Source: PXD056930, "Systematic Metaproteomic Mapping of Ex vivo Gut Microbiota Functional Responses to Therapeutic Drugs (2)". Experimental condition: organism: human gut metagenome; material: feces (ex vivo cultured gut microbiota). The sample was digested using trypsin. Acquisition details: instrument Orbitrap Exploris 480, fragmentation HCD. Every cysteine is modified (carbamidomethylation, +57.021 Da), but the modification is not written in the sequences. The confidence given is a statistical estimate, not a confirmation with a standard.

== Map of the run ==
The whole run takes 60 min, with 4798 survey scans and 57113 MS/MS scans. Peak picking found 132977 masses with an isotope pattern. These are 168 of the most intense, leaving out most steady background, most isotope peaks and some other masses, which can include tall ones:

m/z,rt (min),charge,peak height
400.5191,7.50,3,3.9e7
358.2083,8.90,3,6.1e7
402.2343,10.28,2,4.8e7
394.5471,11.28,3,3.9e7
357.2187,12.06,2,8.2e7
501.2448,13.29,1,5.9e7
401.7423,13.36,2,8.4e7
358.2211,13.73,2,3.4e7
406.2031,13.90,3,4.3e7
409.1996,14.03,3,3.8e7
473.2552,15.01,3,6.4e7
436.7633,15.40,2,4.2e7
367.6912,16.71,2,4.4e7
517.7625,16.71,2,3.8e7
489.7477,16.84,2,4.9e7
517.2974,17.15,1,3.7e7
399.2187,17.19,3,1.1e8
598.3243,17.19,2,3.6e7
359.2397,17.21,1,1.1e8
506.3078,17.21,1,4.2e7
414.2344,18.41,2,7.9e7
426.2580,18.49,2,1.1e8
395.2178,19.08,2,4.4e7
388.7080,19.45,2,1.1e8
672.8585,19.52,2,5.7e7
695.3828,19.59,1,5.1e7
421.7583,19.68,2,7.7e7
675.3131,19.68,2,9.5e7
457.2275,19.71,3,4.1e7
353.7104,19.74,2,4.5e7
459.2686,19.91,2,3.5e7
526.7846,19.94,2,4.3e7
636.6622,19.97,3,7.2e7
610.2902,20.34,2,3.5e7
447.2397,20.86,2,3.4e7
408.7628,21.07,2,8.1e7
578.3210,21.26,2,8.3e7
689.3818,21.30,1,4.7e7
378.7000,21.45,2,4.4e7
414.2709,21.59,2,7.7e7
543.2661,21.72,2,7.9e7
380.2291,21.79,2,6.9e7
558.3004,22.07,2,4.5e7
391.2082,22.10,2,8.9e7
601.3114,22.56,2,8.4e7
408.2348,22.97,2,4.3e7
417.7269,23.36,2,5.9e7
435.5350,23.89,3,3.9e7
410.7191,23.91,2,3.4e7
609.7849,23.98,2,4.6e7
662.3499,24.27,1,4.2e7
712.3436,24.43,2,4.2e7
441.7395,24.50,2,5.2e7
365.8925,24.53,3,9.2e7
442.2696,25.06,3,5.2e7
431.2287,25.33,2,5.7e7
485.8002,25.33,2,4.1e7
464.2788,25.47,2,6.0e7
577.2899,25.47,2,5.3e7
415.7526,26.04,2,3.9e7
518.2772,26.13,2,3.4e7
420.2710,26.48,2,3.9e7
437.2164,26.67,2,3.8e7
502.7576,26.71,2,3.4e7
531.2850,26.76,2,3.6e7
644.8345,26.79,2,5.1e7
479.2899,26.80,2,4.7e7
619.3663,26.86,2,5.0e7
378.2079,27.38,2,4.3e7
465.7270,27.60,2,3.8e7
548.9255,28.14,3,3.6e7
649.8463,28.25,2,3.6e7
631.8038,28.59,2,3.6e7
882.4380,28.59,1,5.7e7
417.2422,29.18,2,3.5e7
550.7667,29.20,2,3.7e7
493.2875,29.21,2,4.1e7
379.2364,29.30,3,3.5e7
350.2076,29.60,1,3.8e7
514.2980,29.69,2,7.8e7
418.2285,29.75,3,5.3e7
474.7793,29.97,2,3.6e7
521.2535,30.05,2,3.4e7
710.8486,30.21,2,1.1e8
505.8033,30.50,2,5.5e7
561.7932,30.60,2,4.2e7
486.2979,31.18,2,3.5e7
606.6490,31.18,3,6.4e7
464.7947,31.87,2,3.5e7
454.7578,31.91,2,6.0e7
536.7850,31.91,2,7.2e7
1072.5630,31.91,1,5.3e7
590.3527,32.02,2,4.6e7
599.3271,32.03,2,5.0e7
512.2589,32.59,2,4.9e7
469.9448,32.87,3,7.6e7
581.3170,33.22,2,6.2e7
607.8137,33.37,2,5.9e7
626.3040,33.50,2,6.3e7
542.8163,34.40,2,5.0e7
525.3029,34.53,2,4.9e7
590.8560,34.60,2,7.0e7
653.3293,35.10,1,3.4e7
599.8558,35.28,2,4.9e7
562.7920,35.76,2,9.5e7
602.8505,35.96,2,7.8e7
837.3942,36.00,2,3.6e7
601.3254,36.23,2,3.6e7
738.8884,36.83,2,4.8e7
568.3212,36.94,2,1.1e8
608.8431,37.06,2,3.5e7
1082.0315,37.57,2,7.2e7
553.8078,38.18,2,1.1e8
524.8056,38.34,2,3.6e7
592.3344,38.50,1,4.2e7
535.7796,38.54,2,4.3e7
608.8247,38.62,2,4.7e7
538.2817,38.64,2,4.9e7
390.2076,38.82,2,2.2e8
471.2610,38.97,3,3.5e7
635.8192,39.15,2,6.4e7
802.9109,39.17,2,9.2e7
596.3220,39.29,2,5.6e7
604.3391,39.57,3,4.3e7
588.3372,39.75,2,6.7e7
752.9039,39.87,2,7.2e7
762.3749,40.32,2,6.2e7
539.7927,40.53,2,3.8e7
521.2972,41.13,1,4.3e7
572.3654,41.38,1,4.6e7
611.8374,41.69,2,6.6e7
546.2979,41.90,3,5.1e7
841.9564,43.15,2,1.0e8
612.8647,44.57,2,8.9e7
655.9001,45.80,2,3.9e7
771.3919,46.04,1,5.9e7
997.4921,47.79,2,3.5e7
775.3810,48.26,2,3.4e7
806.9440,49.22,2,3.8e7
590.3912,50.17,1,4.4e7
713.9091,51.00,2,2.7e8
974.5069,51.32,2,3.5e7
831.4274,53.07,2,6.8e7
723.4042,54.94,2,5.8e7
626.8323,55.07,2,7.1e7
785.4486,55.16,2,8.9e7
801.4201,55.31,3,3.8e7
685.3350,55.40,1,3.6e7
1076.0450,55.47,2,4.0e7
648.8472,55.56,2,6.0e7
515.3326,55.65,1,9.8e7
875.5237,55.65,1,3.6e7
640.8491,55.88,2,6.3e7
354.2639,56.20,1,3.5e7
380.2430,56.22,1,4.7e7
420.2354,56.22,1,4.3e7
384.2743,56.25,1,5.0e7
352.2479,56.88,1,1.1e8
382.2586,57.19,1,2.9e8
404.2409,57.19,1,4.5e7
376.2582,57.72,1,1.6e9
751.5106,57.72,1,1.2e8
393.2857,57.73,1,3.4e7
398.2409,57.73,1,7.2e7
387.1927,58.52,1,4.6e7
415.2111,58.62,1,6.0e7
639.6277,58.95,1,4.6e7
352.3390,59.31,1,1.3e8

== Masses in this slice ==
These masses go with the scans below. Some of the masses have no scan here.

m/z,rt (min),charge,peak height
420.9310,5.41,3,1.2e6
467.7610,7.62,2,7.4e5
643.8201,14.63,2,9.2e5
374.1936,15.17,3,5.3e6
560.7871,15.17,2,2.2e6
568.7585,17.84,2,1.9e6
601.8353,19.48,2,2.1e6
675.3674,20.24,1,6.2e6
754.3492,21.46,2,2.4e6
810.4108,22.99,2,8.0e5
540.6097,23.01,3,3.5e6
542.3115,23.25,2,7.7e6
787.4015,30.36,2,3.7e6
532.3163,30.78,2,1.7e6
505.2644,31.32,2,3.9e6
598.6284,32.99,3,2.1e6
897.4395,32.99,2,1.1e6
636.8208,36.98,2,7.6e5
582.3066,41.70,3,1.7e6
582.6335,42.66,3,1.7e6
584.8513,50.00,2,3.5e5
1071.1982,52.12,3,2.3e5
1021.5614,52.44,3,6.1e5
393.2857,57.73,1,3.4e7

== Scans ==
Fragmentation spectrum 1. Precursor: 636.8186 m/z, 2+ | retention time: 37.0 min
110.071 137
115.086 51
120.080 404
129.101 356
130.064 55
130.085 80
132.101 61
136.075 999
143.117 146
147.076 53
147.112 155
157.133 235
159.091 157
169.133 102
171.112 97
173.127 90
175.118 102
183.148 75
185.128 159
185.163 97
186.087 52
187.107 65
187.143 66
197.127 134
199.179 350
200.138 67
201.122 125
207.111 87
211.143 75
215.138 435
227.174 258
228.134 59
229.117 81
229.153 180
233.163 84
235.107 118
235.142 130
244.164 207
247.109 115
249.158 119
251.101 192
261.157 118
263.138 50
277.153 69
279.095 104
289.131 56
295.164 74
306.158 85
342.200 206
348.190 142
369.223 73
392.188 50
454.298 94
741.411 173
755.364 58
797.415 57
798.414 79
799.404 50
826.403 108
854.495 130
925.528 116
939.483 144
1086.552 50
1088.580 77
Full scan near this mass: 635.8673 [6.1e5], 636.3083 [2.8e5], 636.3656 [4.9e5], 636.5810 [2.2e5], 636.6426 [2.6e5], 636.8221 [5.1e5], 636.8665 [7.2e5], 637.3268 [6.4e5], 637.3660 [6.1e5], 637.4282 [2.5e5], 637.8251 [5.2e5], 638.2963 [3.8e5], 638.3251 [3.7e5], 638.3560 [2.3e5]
Best hit: WFLAQEEPPR [0.90]
Peak annotations: y1 (175.118) | y3 (369.223) | y6 (755.364) | y7 (826.403) | y8 (939.483) | y9 (1086.552) | a2 (306.158) | imm F (120.080) | imm W (159.091)

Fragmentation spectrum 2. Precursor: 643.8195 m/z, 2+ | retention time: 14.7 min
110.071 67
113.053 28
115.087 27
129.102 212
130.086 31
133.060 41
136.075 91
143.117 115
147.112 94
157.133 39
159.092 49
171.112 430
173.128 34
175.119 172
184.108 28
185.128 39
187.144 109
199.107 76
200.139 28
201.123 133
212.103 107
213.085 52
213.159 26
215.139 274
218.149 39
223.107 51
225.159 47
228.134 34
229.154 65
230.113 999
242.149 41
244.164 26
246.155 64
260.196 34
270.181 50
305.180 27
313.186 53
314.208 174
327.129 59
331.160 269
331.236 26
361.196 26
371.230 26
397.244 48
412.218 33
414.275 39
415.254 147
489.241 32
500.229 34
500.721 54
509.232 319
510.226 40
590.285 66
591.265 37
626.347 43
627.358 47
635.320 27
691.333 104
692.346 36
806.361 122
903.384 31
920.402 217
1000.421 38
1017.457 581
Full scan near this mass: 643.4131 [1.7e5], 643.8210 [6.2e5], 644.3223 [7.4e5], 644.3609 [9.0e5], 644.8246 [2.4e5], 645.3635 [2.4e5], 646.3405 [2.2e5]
Best hit: VAVPNDTTNEAR [0.99]
Peak annotations: y1 (175.119) | y2 (246.155) | y4 (489.241) | y5 (590.285) | y6 (691.333) | y7 (806.361) | y8 (920.402) | y9 (1017.457) | y9^2 (509.232) | b2 (171.112) | b3 (270.181) | y8-NH3 (903.384) | y9-NH3 (1000.421) | y9-H2O^2 (500.229) | y9-NH3^2 (500.721) | a2 (143.117) | internal PND (327.129)

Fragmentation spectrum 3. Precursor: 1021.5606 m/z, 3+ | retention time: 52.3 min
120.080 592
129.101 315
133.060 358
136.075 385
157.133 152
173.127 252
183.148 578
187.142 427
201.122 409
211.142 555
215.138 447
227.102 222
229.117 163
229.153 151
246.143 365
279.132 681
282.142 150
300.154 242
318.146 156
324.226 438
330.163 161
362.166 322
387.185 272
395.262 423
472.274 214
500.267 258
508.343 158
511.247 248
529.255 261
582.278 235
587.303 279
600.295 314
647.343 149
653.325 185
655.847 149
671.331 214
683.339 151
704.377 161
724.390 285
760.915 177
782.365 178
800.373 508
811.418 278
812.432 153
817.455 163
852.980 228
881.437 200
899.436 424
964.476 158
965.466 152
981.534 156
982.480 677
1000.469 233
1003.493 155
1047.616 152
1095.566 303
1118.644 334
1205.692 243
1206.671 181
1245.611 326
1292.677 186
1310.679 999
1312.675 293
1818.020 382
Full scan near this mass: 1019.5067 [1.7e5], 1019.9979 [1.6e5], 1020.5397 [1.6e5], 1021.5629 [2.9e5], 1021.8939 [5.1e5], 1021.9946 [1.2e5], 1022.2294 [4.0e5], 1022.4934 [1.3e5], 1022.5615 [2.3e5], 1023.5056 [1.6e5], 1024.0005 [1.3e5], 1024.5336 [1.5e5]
Best hit: SLEGLSPTNKPSVPILAIPTTAGTAAEVTIN [0.90]
Peak annotations: y1 (133.060) | y2 (246.143) | y13 (1245.611) | b2 (201.122) | b3 (330.163) | b4 (387.185) | b5 (500.267) | b6 (587.303) | b9 (899.436) | b13 (1310.679) | b13^2 (655.847) | b14^2 (704.377) | b15^2 (760.915) | b16^2 (817.455) | b17^2 (852.980) | b18 (1818.020) | y2-NH3 (229.117) | b9-H2O (881.437) | b13-H2O (1292.677) | a2 (173.127) | a5 (472.274) | internal LEG-H2O (282.142) | internal LEG (300.154) | internal PIL (324.226) | internal PILA (395.262) | internal PILAI (508.343) | internal PTTAGT (529.255)

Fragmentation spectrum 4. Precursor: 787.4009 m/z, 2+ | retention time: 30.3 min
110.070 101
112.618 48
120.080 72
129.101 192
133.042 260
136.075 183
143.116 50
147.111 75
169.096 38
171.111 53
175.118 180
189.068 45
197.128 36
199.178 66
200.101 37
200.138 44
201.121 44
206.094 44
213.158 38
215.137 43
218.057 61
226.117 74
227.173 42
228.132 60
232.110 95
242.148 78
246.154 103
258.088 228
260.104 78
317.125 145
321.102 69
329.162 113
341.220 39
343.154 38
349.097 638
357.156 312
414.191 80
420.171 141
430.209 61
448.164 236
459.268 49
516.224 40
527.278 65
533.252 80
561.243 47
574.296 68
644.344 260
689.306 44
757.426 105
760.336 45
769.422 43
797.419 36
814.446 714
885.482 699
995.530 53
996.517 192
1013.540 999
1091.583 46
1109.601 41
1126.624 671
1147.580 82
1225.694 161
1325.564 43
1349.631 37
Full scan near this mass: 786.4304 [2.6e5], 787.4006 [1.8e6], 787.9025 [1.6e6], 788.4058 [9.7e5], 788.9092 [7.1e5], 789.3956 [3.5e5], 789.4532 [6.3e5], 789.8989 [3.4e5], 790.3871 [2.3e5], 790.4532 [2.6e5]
Best hit: MGCVIQAGLGQNVAR [0.99]
Peak annotations: y1 (175.118) | y2 (246.154) | y4 (459.268) | y6 (644.344) | y7 (757.426) | y8 (814.446) | y9 (885.482) | y10 (1013.540) | y11 (1126.624) | y12 (1225.694) | b2 (189.068) | b3 (349.097) | b4 (448.164) | b5 (561.243) | b6 (689.306) | b7 (760.336) | y8-NH3 (797.419) | y10-NH3 (996.517) | y11-NH3 (1109.601) | a3 (321.102) | a4 (420.171) | a5 (533.252) | internal GL-CO (143.116) | internal GL (171.111) | internal QA (200.101) | internal VI (213.158) | internal GC (218.057) | internal GLG (228.132) | internal CV-CO (232.110) | internal IQ (242.148) | internal CV (260.104) | internal GCV (317.125) | internal GCVI (430.209) | imm C(cam) (133.042)

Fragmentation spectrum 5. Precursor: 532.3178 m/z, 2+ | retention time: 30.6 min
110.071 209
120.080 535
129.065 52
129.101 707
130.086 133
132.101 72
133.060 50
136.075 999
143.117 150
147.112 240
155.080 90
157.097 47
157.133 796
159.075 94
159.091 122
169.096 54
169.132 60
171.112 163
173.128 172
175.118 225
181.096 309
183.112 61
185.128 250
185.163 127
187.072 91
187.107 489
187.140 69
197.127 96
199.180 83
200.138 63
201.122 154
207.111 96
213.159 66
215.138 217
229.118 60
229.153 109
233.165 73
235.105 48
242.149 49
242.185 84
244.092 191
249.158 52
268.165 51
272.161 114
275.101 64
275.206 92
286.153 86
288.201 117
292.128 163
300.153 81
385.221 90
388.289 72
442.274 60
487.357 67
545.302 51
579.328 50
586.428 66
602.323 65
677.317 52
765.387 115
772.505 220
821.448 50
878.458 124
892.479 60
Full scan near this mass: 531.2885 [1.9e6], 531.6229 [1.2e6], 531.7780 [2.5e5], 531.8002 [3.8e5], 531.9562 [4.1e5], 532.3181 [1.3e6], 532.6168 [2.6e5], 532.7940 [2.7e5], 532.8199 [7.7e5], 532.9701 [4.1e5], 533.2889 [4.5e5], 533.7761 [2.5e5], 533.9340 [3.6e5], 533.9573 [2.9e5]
Best hit: YQWVVLKK [0.99]
Peak annotations: y1 (147.112) | y2 (275.206) | y3 (388.289) | y4 (487.357) | y5 (586.428) | y6 (772.505) | b2 (292.128) | y1-H2O (129.101) | y1-NH3 (130.086) | y7-NH3^2 (442.274) | b2-NH3 (275.101) | internal WVV (385.221) | imm Y (136.075) | imm W (159.091)

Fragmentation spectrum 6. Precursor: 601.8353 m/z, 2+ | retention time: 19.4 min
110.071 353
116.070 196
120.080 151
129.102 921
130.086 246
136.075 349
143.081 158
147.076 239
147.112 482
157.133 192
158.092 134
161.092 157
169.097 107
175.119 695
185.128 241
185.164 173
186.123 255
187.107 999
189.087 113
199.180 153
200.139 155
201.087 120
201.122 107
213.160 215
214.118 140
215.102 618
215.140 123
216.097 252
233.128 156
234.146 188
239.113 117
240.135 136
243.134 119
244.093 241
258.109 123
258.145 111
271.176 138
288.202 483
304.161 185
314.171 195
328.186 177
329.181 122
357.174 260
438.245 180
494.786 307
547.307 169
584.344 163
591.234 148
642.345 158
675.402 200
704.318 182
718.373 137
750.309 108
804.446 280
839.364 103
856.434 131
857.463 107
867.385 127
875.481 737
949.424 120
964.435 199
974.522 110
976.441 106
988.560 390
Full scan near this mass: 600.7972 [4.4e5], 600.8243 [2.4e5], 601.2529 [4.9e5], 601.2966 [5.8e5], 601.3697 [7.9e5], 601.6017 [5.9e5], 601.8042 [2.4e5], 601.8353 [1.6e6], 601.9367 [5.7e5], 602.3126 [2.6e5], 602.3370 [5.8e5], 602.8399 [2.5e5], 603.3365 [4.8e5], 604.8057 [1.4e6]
Best hit: DVIAEKAELSK [0.99]
Peak annotations: y1 (147.112) | y2 (234.146) | y5 (547.307) | y6 (675.402) | y7 (804.446) | y8 (875.481) | y8^2 (438.245) | y9 (988.560) | y9^2 (494.786) | b2 (215.102) | b3 (328.186) | b8 (856.434) | y1-H2O (129.102) | y1-NH3 (130.086) | y8-H2O (857.463) | a2 (187.107) | internal IAE (314.171) | internal AEK (329.181)

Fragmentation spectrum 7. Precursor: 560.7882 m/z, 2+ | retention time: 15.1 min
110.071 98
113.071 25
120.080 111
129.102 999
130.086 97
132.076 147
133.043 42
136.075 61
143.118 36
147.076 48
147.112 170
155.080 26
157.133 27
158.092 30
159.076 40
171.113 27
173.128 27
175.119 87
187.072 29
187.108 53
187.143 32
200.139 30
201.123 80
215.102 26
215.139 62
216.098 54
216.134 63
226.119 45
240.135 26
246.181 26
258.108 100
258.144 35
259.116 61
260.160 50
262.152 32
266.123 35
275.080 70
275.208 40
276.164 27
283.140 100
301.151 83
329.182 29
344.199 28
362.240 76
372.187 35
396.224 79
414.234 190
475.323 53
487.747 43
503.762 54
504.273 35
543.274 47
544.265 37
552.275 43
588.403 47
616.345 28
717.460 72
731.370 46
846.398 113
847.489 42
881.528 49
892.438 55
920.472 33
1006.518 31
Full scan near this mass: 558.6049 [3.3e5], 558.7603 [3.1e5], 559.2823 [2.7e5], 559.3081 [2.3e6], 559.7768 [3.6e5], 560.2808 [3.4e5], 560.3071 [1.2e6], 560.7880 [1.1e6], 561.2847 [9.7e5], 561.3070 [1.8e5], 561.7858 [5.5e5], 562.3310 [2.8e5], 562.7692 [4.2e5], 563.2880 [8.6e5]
Best hit: NCEELLSKK [0.99]
Peak annotations: y1 (147.112) | y2 (275.208) | y3 (362.240) | y4 (475.323) | y5 (588.403) | y6 (717.460) | y8 (1006.518) | y8^2 (503.762) | b2 (275.080) | y1-H2O (129.102) | y1-NH3 (130.086) | precursor-NH3^2 (552.275) | imm C(cam) (133.043)

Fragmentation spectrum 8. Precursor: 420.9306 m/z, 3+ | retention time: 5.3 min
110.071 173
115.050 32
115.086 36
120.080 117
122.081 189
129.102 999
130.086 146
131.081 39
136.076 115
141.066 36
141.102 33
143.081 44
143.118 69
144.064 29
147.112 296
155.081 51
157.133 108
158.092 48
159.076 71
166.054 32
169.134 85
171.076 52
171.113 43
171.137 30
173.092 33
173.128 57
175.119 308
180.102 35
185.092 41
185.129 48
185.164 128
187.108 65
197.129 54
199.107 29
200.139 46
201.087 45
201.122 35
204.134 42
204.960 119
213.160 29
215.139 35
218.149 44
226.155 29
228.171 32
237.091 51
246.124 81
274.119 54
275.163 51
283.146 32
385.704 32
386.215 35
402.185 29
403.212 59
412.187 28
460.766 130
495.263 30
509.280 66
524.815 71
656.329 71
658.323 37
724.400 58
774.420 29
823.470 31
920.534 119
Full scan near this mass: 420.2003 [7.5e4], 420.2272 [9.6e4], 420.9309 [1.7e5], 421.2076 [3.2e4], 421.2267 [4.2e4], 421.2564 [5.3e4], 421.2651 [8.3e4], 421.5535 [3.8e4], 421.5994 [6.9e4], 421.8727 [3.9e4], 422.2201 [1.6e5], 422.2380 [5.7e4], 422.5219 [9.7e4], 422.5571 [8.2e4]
Best hit: IVKPVSKGPHAK [0.99]
Peak annotations: y1 (147.112) | y2 (218.149) | y5 (509.280) | y7 (724.400) | y8 (823.470) | y9 (920.534) | y9^2 (460.766) | y10^2 (524.815) | b2 (213.160) | y1-H2O (129.102) | y1-NH3 (130.086) | y2-H2O (200.139) | y2-NH3 (201.122) | a2 (185.164) | imm H (110.071)

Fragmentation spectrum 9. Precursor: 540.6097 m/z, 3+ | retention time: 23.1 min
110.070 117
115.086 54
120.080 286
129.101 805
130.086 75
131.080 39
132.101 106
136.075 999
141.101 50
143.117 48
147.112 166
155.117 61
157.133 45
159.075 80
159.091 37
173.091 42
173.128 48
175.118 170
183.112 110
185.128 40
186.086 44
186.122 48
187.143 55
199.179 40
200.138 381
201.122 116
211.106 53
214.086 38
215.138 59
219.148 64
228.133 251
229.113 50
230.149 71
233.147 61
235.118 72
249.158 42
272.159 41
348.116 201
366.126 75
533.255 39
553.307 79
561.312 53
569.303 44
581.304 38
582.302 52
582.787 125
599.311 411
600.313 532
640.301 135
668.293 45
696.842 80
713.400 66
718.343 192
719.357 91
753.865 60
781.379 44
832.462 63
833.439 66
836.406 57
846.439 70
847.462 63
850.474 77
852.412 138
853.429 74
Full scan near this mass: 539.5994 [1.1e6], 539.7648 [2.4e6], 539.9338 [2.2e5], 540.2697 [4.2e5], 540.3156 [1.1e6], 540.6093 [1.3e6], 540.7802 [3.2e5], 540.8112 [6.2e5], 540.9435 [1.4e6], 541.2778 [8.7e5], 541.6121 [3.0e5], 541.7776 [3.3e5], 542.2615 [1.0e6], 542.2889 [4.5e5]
Best hit: INLDGGGFKGQSEAAR [0.90]
Peak annotations: y1 (175.118) | y7 (718.343) | y8 (846.439) | y12^2 (582.787) | y13^2 (640.301) | y14^2 (696.842) | y15^2 (753.865) | b2 (228.133) | b2-NH3 (211.106) | a2 (200.138) | imm F (120.080)

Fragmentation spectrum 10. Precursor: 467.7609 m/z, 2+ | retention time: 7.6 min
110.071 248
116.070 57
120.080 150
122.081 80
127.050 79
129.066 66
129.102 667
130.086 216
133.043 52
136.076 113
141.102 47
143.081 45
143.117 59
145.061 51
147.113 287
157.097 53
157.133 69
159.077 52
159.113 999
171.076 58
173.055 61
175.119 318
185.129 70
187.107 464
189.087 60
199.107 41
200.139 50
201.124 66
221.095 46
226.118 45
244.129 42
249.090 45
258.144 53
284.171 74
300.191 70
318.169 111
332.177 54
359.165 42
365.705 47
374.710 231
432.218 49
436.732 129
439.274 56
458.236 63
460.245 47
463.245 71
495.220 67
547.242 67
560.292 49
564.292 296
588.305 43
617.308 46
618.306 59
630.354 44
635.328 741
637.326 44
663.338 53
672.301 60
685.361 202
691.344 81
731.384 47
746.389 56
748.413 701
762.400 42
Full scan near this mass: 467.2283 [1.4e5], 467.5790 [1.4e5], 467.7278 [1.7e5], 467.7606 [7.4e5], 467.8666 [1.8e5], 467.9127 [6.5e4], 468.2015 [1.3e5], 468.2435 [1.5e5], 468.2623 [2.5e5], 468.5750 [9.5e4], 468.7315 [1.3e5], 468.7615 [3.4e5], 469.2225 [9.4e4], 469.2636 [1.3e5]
Best hit: SVIATCKR [0.75]
Peak annotations: y1 (175.119) | y3 (463.245) | y4 (564.292) | y5 (635.328) | y5^2 (318.169) | y6 (748.413) | y6^2 (374.710) | b2 (187.107) | b3 (300.191) | y5-NH3 (618.306) | y6-NH3 (731.384) | y6-H2O^2 (365.705) | a2 (159.113) | internal IA-CO (157.133) | internal IA (185.129) | imm C(cam) (133.043)

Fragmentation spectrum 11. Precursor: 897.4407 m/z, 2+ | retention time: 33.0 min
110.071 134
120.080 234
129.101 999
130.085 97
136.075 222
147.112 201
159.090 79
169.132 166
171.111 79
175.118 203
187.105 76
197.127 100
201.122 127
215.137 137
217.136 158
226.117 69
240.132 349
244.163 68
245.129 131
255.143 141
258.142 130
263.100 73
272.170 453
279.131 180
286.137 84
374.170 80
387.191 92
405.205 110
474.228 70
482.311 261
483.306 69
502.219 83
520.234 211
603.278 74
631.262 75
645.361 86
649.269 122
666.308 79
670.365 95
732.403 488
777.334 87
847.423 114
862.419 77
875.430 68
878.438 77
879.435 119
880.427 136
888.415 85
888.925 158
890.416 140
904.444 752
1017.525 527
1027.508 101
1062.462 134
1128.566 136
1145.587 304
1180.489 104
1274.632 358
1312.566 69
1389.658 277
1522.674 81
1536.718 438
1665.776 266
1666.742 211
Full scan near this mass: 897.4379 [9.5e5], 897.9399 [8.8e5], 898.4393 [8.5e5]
Best hit: KEFDEQLGDSYPIPR [0.99]
Peak annotations: y1 (175.118) | y2 (272.170) | y4 (482.311) | y5 (645.361) | y6 (732.403) | y7 (847.423) | y8 (904.444) | y9 (1017.525) | y10 (1145.587) | y11 (1274.632) | y12 (1389.658) | y13 (1536.718) | y14 (1665.776) | b2 (258.142) | b3 (405.205) | b4 (520.234) | b5 (649.269) | b6 (777.334) | b7 (890.416) | b8^2 (474.228) | b9 (1062.462) | b11 (1312.566) | b13 (1522.674) | y2-NH3 (255.143) | y10-NH3 (1128.566) | b2-H2O (240.132) | b4-H2O (502.219) | b5-H2O (631.262) | a7 (862.419) | precursor-H2O^2 (888.415) | precursor-NH3^2 (888.925) | internal LG (171.111) | internal FD (263.100) | internal LGD (286.137) | imm F (120.080) | imm Y (136.075)

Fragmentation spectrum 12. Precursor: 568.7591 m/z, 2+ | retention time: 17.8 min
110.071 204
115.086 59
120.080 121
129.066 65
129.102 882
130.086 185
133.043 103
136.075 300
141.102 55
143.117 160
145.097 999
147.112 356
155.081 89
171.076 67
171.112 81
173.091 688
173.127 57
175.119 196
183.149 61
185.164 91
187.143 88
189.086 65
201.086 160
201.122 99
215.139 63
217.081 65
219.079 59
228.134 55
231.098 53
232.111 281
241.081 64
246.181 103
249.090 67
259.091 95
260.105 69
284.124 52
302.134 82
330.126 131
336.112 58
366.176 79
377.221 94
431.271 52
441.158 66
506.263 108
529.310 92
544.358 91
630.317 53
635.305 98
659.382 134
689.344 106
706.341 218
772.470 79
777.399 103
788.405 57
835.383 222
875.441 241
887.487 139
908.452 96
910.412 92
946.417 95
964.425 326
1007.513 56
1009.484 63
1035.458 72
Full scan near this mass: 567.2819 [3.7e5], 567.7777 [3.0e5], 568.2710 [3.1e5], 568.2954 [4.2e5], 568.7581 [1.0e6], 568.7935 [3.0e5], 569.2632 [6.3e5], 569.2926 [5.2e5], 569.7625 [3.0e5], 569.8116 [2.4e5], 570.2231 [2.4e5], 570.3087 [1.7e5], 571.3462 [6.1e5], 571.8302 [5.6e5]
Best hit: TAEEAEEMVK [0.99]
Peak annotations: y1 (147.112) | y2 (246.181) | y3 (377.221) | y4 (506.263) | y5 (635.305) | y6 (706.341) | y7 (835.383) | y8 (964.425) | y9 (1035.458) | b2 (173.091) | b3 (302.134) | y1-H2O (129.102) | y1-NH3 (130.086) | y8-H2O (946.417) | b2-H2O (155.081) | b3-H2O (284.124) | a2 (145.097) | internal AE (201.086) | internal EE-CO (231.098) | internal EE-H2O (241.081) | internal EE (259.091) | internal AEE (330.126)

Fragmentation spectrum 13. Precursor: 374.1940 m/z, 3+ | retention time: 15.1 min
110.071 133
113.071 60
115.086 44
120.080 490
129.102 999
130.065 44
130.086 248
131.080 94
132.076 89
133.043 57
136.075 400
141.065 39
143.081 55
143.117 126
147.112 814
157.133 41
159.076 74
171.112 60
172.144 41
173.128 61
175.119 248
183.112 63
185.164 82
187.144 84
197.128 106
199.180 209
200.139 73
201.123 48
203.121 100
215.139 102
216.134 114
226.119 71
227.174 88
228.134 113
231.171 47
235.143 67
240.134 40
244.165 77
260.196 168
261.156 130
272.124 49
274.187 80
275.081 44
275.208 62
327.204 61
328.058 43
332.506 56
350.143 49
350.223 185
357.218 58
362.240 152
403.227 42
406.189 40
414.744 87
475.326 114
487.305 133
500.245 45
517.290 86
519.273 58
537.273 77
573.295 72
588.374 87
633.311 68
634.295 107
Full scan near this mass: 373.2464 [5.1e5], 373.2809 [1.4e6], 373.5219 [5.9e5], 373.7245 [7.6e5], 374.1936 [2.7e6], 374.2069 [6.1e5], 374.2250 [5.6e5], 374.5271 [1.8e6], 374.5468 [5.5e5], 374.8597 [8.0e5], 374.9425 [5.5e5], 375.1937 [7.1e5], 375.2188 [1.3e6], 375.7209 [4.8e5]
Same neutral mass as scan 7, at another charge and at about the same time. Shared peaks include scan 7's b2, y1, y2, y3 and y4.
Best hit: NCEELLSKK [0.98]
Peak annotations: y1 (147.112) | y2 (275.208) | y3 (362.240) | y4 (475.326) | b2 (275.081) | y1-H2O (129.102) | y1-NH3 (130.086) | y6-H2O^2 (350.223) | y7-H2O^2 (414.744) | imm C(cam) (133.043)

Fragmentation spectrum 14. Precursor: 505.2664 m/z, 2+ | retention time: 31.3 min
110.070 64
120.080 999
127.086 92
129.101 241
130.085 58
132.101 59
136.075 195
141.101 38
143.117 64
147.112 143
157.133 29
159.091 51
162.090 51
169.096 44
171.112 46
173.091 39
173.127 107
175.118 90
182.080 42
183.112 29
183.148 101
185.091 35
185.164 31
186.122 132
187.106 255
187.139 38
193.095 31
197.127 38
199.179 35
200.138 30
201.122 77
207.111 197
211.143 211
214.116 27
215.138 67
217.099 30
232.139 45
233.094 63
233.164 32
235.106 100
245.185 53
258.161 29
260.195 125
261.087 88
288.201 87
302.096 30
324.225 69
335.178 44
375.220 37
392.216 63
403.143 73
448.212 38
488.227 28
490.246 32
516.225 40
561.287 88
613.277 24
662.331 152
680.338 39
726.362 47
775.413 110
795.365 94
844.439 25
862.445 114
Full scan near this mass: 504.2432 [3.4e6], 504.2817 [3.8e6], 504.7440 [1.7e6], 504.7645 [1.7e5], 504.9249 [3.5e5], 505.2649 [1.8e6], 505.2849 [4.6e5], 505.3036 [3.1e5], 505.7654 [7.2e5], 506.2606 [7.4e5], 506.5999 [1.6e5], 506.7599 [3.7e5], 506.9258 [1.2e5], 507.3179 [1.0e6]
Best hit: FSLTADDIK [0.99]
Peak annotations: y1 (147.112) | y2 (260.195) | y3 (375.220) | y4 (490.246) | y5 (561.287) | y6 (662.331) | y7 (775.413) | y8 (862.445) | b2 (235.106) | y1-H2O (129.101) | y1-NH3 (130.085) | y8-H2O (844.439) | a2 (207.111) | internal ADD (302.096) | internal TADD (403.143) | imm F (120.080)

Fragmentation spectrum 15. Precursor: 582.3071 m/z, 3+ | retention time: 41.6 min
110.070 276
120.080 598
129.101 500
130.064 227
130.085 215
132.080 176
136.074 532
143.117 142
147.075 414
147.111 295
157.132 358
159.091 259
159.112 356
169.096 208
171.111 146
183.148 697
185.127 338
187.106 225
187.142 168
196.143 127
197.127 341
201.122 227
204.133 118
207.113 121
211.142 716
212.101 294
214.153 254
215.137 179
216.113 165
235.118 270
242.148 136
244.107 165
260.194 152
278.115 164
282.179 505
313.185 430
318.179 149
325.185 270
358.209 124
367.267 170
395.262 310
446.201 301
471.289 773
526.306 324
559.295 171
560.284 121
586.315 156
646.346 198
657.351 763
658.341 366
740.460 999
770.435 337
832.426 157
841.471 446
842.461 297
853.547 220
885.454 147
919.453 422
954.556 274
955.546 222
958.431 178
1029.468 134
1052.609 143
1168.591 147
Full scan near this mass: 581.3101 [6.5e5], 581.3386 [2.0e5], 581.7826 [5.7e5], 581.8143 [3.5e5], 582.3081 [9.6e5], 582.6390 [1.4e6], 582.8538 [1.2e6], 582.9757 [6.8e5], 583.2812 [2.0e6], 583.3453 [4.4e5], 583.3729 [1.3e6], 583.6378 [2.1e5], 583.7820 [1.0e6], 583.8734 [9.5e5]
Best hit: QLTPHPWDALDPNLK [0.99]
Peak annotations: y1 (147.111) | y2 (260.194) | y4 (471.289) | y5 (586.315) | y7 (770.435) | y8 (885.454) | y10 (1168.591) | b2 (242.148) | y1-H2O (129.101) | y1-NH3 (130.085) | b3-H2O (325.185) | b5-H2O (559.295) | b8-NH3 (958.431) | b9-NH3 (1029.468) | a2 (214.153) | imm H (110.070) | imm W (159.091)

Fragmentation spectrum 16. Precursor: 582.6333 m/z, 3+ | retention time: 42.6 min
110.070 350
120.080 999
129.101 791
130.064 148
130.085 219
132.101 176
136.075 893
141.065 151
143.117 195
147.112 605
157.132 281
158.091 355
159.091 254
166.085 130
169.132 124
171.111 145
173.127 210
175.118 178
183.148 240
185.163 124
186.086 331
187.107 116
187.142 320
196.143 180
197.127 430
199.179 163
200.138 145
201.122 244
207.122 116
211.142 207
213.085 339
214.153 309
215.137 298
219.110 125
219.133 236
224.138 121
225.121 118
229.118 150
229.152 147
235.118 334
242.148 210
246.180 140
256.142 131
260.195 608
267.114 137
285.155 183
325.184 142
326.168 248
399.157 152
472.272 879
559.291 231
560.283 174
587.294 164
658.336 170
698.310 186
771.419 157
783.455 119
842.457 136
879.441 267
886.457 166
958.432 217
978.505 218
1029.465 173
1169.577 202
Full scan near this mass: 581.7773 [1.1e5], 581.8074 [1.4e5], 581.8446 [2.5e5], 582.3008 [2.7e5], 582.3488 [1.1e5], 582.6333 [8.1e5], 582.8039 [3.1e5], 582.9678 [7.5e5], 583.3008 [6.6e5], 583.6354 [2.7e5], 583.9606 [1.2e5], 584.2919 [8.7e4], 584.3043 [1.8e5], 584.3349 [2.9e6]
Compared with scan 15, this peptide measures about 0.98 Da heavier. Shared peaks include scan 15's b2, y1 and y2. Shifted by that mass: scan 15's y4 to 472.272, y5 to 587.294, y7 to 771.419, y10 to 1169.577.
Best hit: QLTPHPWDALDPN(+0.98)LK [0.98]
Peak annotations: y1 (147.112) | y2 (260.195) | y4 (472.272) | y5 (587.294) | y7 (771.419) | y10 (1169.577) | b2 (242.148) | y1-H2O (129.101) | y1-NH3 (130.085) | b2-H2O (224.138) | b2-NH3 (225.121) | b3-H2O (325.184) | b3-NH3 (326.168) | b5-H2O (559.291) | b5-NH3 (560.283) | b8-NH3 (958.432) | b9-NH3 (1029.465) | a2 (214.153) | internal PWDALD (698.310) | imm H (110.070) | imm W (159.091)

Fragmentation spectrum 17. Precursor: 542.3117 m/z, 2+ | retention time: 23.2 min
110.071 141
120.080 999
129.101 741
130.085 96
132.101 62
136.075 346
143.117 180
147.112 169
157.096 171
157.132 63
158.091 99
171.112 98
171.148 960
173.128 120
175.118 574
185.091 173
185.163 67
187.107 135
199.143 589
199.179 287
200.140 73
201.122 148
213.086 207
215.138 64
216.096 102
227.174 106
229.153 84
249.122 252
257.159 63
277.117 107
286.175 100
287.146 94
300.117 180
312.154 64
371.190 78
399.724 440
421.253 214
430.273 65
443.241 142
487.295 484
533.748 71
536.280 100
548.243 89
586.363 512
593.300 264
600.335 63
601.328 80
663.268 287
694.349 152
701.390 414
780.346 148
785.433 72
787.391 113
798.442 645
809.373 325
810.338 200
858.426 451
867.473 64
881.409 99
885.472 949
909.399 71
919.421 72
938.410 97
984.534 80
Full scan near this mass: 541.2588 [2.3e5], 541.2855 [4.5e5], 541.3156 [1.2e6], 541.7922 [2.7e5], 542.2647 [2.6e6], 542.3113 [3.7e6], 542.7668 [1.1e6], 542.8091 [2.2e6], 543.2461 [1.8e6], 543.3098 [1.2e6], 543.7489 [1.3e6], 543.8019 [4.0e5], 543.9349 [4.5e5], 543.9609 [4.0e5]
Best hit: VVSPDVGGVVR [0.99]
Peak annotations: y1 (175.118) | y4 (430.273) | y5 (487.295) | y6 (586.363) | y7 (701.390) | y8 (798.442) | y8^2 (399.724) | y9 (885.472) | y9^2 (443.241) | y10 (984.534) | b2 (199.143) | b3 (286.175) | y1-NH3 (158.091) | y2-NH3 (257.159) | a2 (171.148) | internal VG-CO (129.101) | internal VG (157.096) | internal SP (185.091) | internal VS (187.107) | internal PD (213.086) | internal SPD (300.117) | internal PDV (312.154)

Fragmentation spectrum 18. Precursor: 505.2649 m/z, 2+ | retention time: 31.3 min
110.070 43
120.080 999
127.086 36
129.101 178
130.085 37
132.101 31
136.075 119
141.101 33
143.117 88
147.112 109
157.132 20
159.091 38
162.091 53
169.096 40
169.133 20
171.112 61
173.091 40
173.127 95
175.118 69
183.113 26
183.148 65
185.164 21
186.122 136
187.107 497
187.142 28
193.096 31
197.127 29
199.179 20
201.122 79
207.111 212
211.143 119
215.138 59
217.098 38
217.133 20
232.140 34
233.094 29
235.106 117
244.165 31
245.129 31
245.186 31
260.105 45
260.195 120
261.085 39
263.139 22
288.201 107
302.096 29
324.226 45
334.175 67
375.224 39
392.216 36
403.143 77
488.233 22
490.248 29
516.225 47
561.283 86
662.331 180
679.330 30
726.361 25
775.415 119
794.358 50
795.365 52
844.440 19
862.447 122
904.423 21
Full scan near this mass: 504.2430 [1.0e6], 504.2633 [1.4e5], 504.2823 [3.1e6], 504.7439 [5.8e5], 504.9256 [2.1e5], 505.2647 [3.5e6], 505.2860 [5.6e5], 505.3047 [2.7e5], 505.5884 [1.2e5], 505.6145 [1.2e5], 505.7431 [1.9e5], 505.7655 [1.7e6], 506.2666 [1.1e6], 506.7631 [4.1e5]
The same precursor as scan 14 and at about the same time. Shared peaks include that scan's y1, y2, y3, y4, y5, y6, y7 and y8.
Best hit: FSLTADDIK [0.99]
Peak annotations: y1 (147.112) | y2 (260.195) | y3 (375.224) | y4 (490.248) | y5 (561.283) | y6 (662.331) | y7 (775.415) | y8 (862.447) | b2 (235.106) | y1-H2O (129.101) | y1-NH3 (130.085) | y8-H2O (844.440) | b2-H2O (217.098) | a2 (207.111) | internal TA (173.091) | internal SL-CO (173.127) | internal SL-H2O (183.113) | internal LT-CO (187.142) | internal LT-H2O (197.127) | internal SL (201.122) | internal LT (215.138) | internal ADD (302.096) | internal TADD (403.143) | imm F (120.080)

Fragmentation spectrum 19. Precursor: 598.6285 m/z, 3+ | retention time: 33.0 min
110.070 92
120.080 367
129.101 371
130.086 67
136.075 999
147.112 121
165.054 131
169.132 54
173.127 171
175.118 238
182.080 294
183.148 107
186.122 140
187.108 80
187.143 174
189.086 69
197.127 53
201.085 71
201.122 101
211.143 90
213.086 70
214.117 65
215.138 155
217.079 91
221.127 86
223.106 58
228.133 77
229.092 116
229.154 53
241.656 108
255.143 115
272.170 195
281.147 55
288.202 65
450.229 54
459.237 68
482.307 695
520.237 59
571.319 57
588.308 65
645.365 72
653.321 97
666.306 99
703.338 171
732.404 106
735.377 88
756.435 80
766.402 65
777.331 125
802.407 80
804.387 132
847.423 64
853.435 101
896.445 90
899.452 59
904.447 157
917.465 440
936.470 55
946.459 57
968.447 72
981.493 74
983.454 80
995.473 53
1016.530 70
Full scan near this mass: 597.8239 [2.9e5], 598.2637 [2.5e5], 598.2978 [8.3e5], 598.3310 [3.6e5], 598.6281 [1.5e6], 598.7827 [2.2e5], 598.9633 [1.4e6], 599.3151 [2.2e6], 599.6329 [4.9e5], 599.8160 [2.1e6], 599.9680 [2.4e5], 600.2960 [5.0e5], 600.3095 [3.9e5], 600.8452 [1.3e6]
Same neutral mass as scan 11, at another charge and at about the same time. Shared peaks include scan 11's b6, y1, y2, y4, y5, y6, y7 and y8.
Best hit: KEFDEQLGDSYPIPR [0.99]
Peak annotations: y1 (175.118) | y2 (272.170) | y4 (482.307) | y4^2 (241.656) | y5 (645.365) | y6 (732.404) | y7 (847.423) | y8 (904.447) | b4 (520.237) | b6 (777.331) | y2-NH3 (255.143) | imm F (120.080) | imm Y (136.075)

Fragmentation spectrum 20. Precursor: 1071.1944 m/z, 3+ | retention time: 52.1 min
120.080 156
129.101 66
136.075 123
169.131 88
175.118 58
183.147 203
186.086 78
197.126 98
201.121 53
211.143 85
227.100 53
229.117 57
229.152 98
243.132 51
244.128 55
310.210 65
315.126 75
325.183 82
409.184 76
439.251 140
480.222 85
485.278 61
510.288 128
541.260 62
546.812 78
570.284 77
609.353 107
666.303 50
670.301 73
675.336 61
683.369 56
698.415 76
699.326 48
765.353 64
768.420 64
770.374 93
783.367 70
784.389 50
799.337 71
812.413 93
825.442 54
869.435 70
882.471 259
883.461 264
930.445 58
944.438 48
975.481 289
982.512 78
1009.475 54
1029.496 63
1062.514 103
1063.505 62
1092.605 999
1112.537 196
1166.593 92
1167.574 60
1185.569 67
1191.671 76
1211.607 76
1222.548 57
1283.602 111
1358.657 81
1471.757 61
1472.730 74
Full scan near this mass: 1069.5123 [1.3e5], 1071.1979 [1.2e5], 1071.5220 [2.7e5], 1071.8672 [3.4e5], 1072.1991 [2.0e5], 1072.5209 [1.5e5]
Best hit: FFNAFGDPIDGGPEIEGQEVPIGGPSVNPVR [0.90]
Peak annotations: y1 (175.118) | y4 (485.278) | y7 (768.420) | y8 (825.442) | y9 (882.471) | y11 (1092.605) | y11^2 (546.812) | y12 (1191.671) | b3 (409.184) | b4 (480.222) | b7 (799.337) | b9 (1009.475) | b6-H2O (666.303) | internal VPI (310.210) | internal EGQ (315.126) | internal PIGG (325.183) | internal EVPI (439.251) | imm F (120.080)

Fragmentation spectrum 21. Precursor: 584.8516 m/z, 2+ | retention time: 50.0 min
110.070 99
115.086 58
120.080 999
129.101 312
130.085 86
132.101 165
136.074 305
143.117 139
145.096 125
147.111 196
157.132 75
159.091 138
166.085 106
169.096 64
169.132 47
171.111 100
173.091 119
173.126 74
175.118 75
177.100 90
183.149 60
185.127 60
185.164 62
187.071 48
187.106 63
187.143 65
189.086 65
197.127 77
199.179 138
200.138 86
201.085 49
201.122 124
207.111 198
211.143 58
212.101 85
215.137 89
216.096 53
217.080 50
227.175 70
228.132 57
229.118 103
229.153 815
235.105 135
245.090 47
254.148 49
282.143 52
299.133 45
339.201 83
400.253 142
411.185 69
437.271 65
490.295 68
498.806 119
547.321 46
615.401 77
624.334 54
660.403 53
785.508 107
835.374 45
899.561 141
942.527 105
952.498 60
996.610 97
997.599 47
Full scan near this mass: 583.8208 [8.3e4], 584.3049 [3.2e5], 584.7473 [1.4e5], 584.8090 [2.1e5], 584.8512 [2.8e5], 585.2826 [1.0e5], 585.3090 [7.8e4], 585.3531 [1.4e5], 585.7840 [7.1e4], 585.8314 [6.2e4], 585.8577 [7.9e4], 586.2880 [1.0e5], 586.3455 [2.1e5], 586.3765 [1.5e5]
Best hit: ATPNGILELLK [0.99]
Peak annotations: y1 (147.111) | y5 (615.401) | y7 (785.508) | y8 (899.561) | y9 (996.610) | y9^2 (498.806) | b2 (173.091) | y1-H2O (129.101) | y1-NH3 (130.085) | y9-NH3^2 (490.295) | a2 (145.096)

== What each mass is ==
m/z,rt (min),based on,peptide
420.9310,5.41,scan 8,IVKPVSKGPHAK
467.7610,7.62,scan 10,SVIATCKR (uncertain)
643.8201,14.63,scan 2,VAVPNDTTNEAR
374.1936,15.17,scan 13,NCEELLSKK
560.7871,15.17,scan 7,NCEELLSKK
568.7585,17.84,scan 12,TAEEAEEMVK
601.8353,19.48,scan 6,DVIAEKAELSK
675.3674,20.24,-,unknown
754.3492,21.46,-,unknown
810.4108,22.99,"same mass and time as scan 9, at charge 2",INLDGGGFKGQSEAAR
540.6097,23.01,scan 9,INLDGGGFKGQSEAAR
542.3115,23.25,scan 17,VVSPDVGGVVR
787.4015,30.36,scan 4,MGCVIQAGLGQNVAR
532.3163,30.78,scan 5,YQWVVLKK
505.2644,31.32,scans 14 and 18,FSLTADDIK
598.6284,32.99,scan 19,KEFDEQLGDSYPIPR
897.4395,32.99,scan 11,KEFDEQLGDSYPIPR
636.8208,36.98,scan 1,WFLAQEEPPR
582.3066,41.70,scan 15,QLTPHPWDALDPNLK
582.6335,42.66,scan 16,QLTPHPWDALDPN(+0.98)LK
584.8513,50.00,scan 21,ATPNGILELLK
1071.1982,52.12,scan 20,FFNAFGDPIDGGPEIEGQEVPIGGPSVNPVR
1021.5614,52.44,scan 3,SLEGLSPTNKPSVPILAIPTTAGTAAEVTIN
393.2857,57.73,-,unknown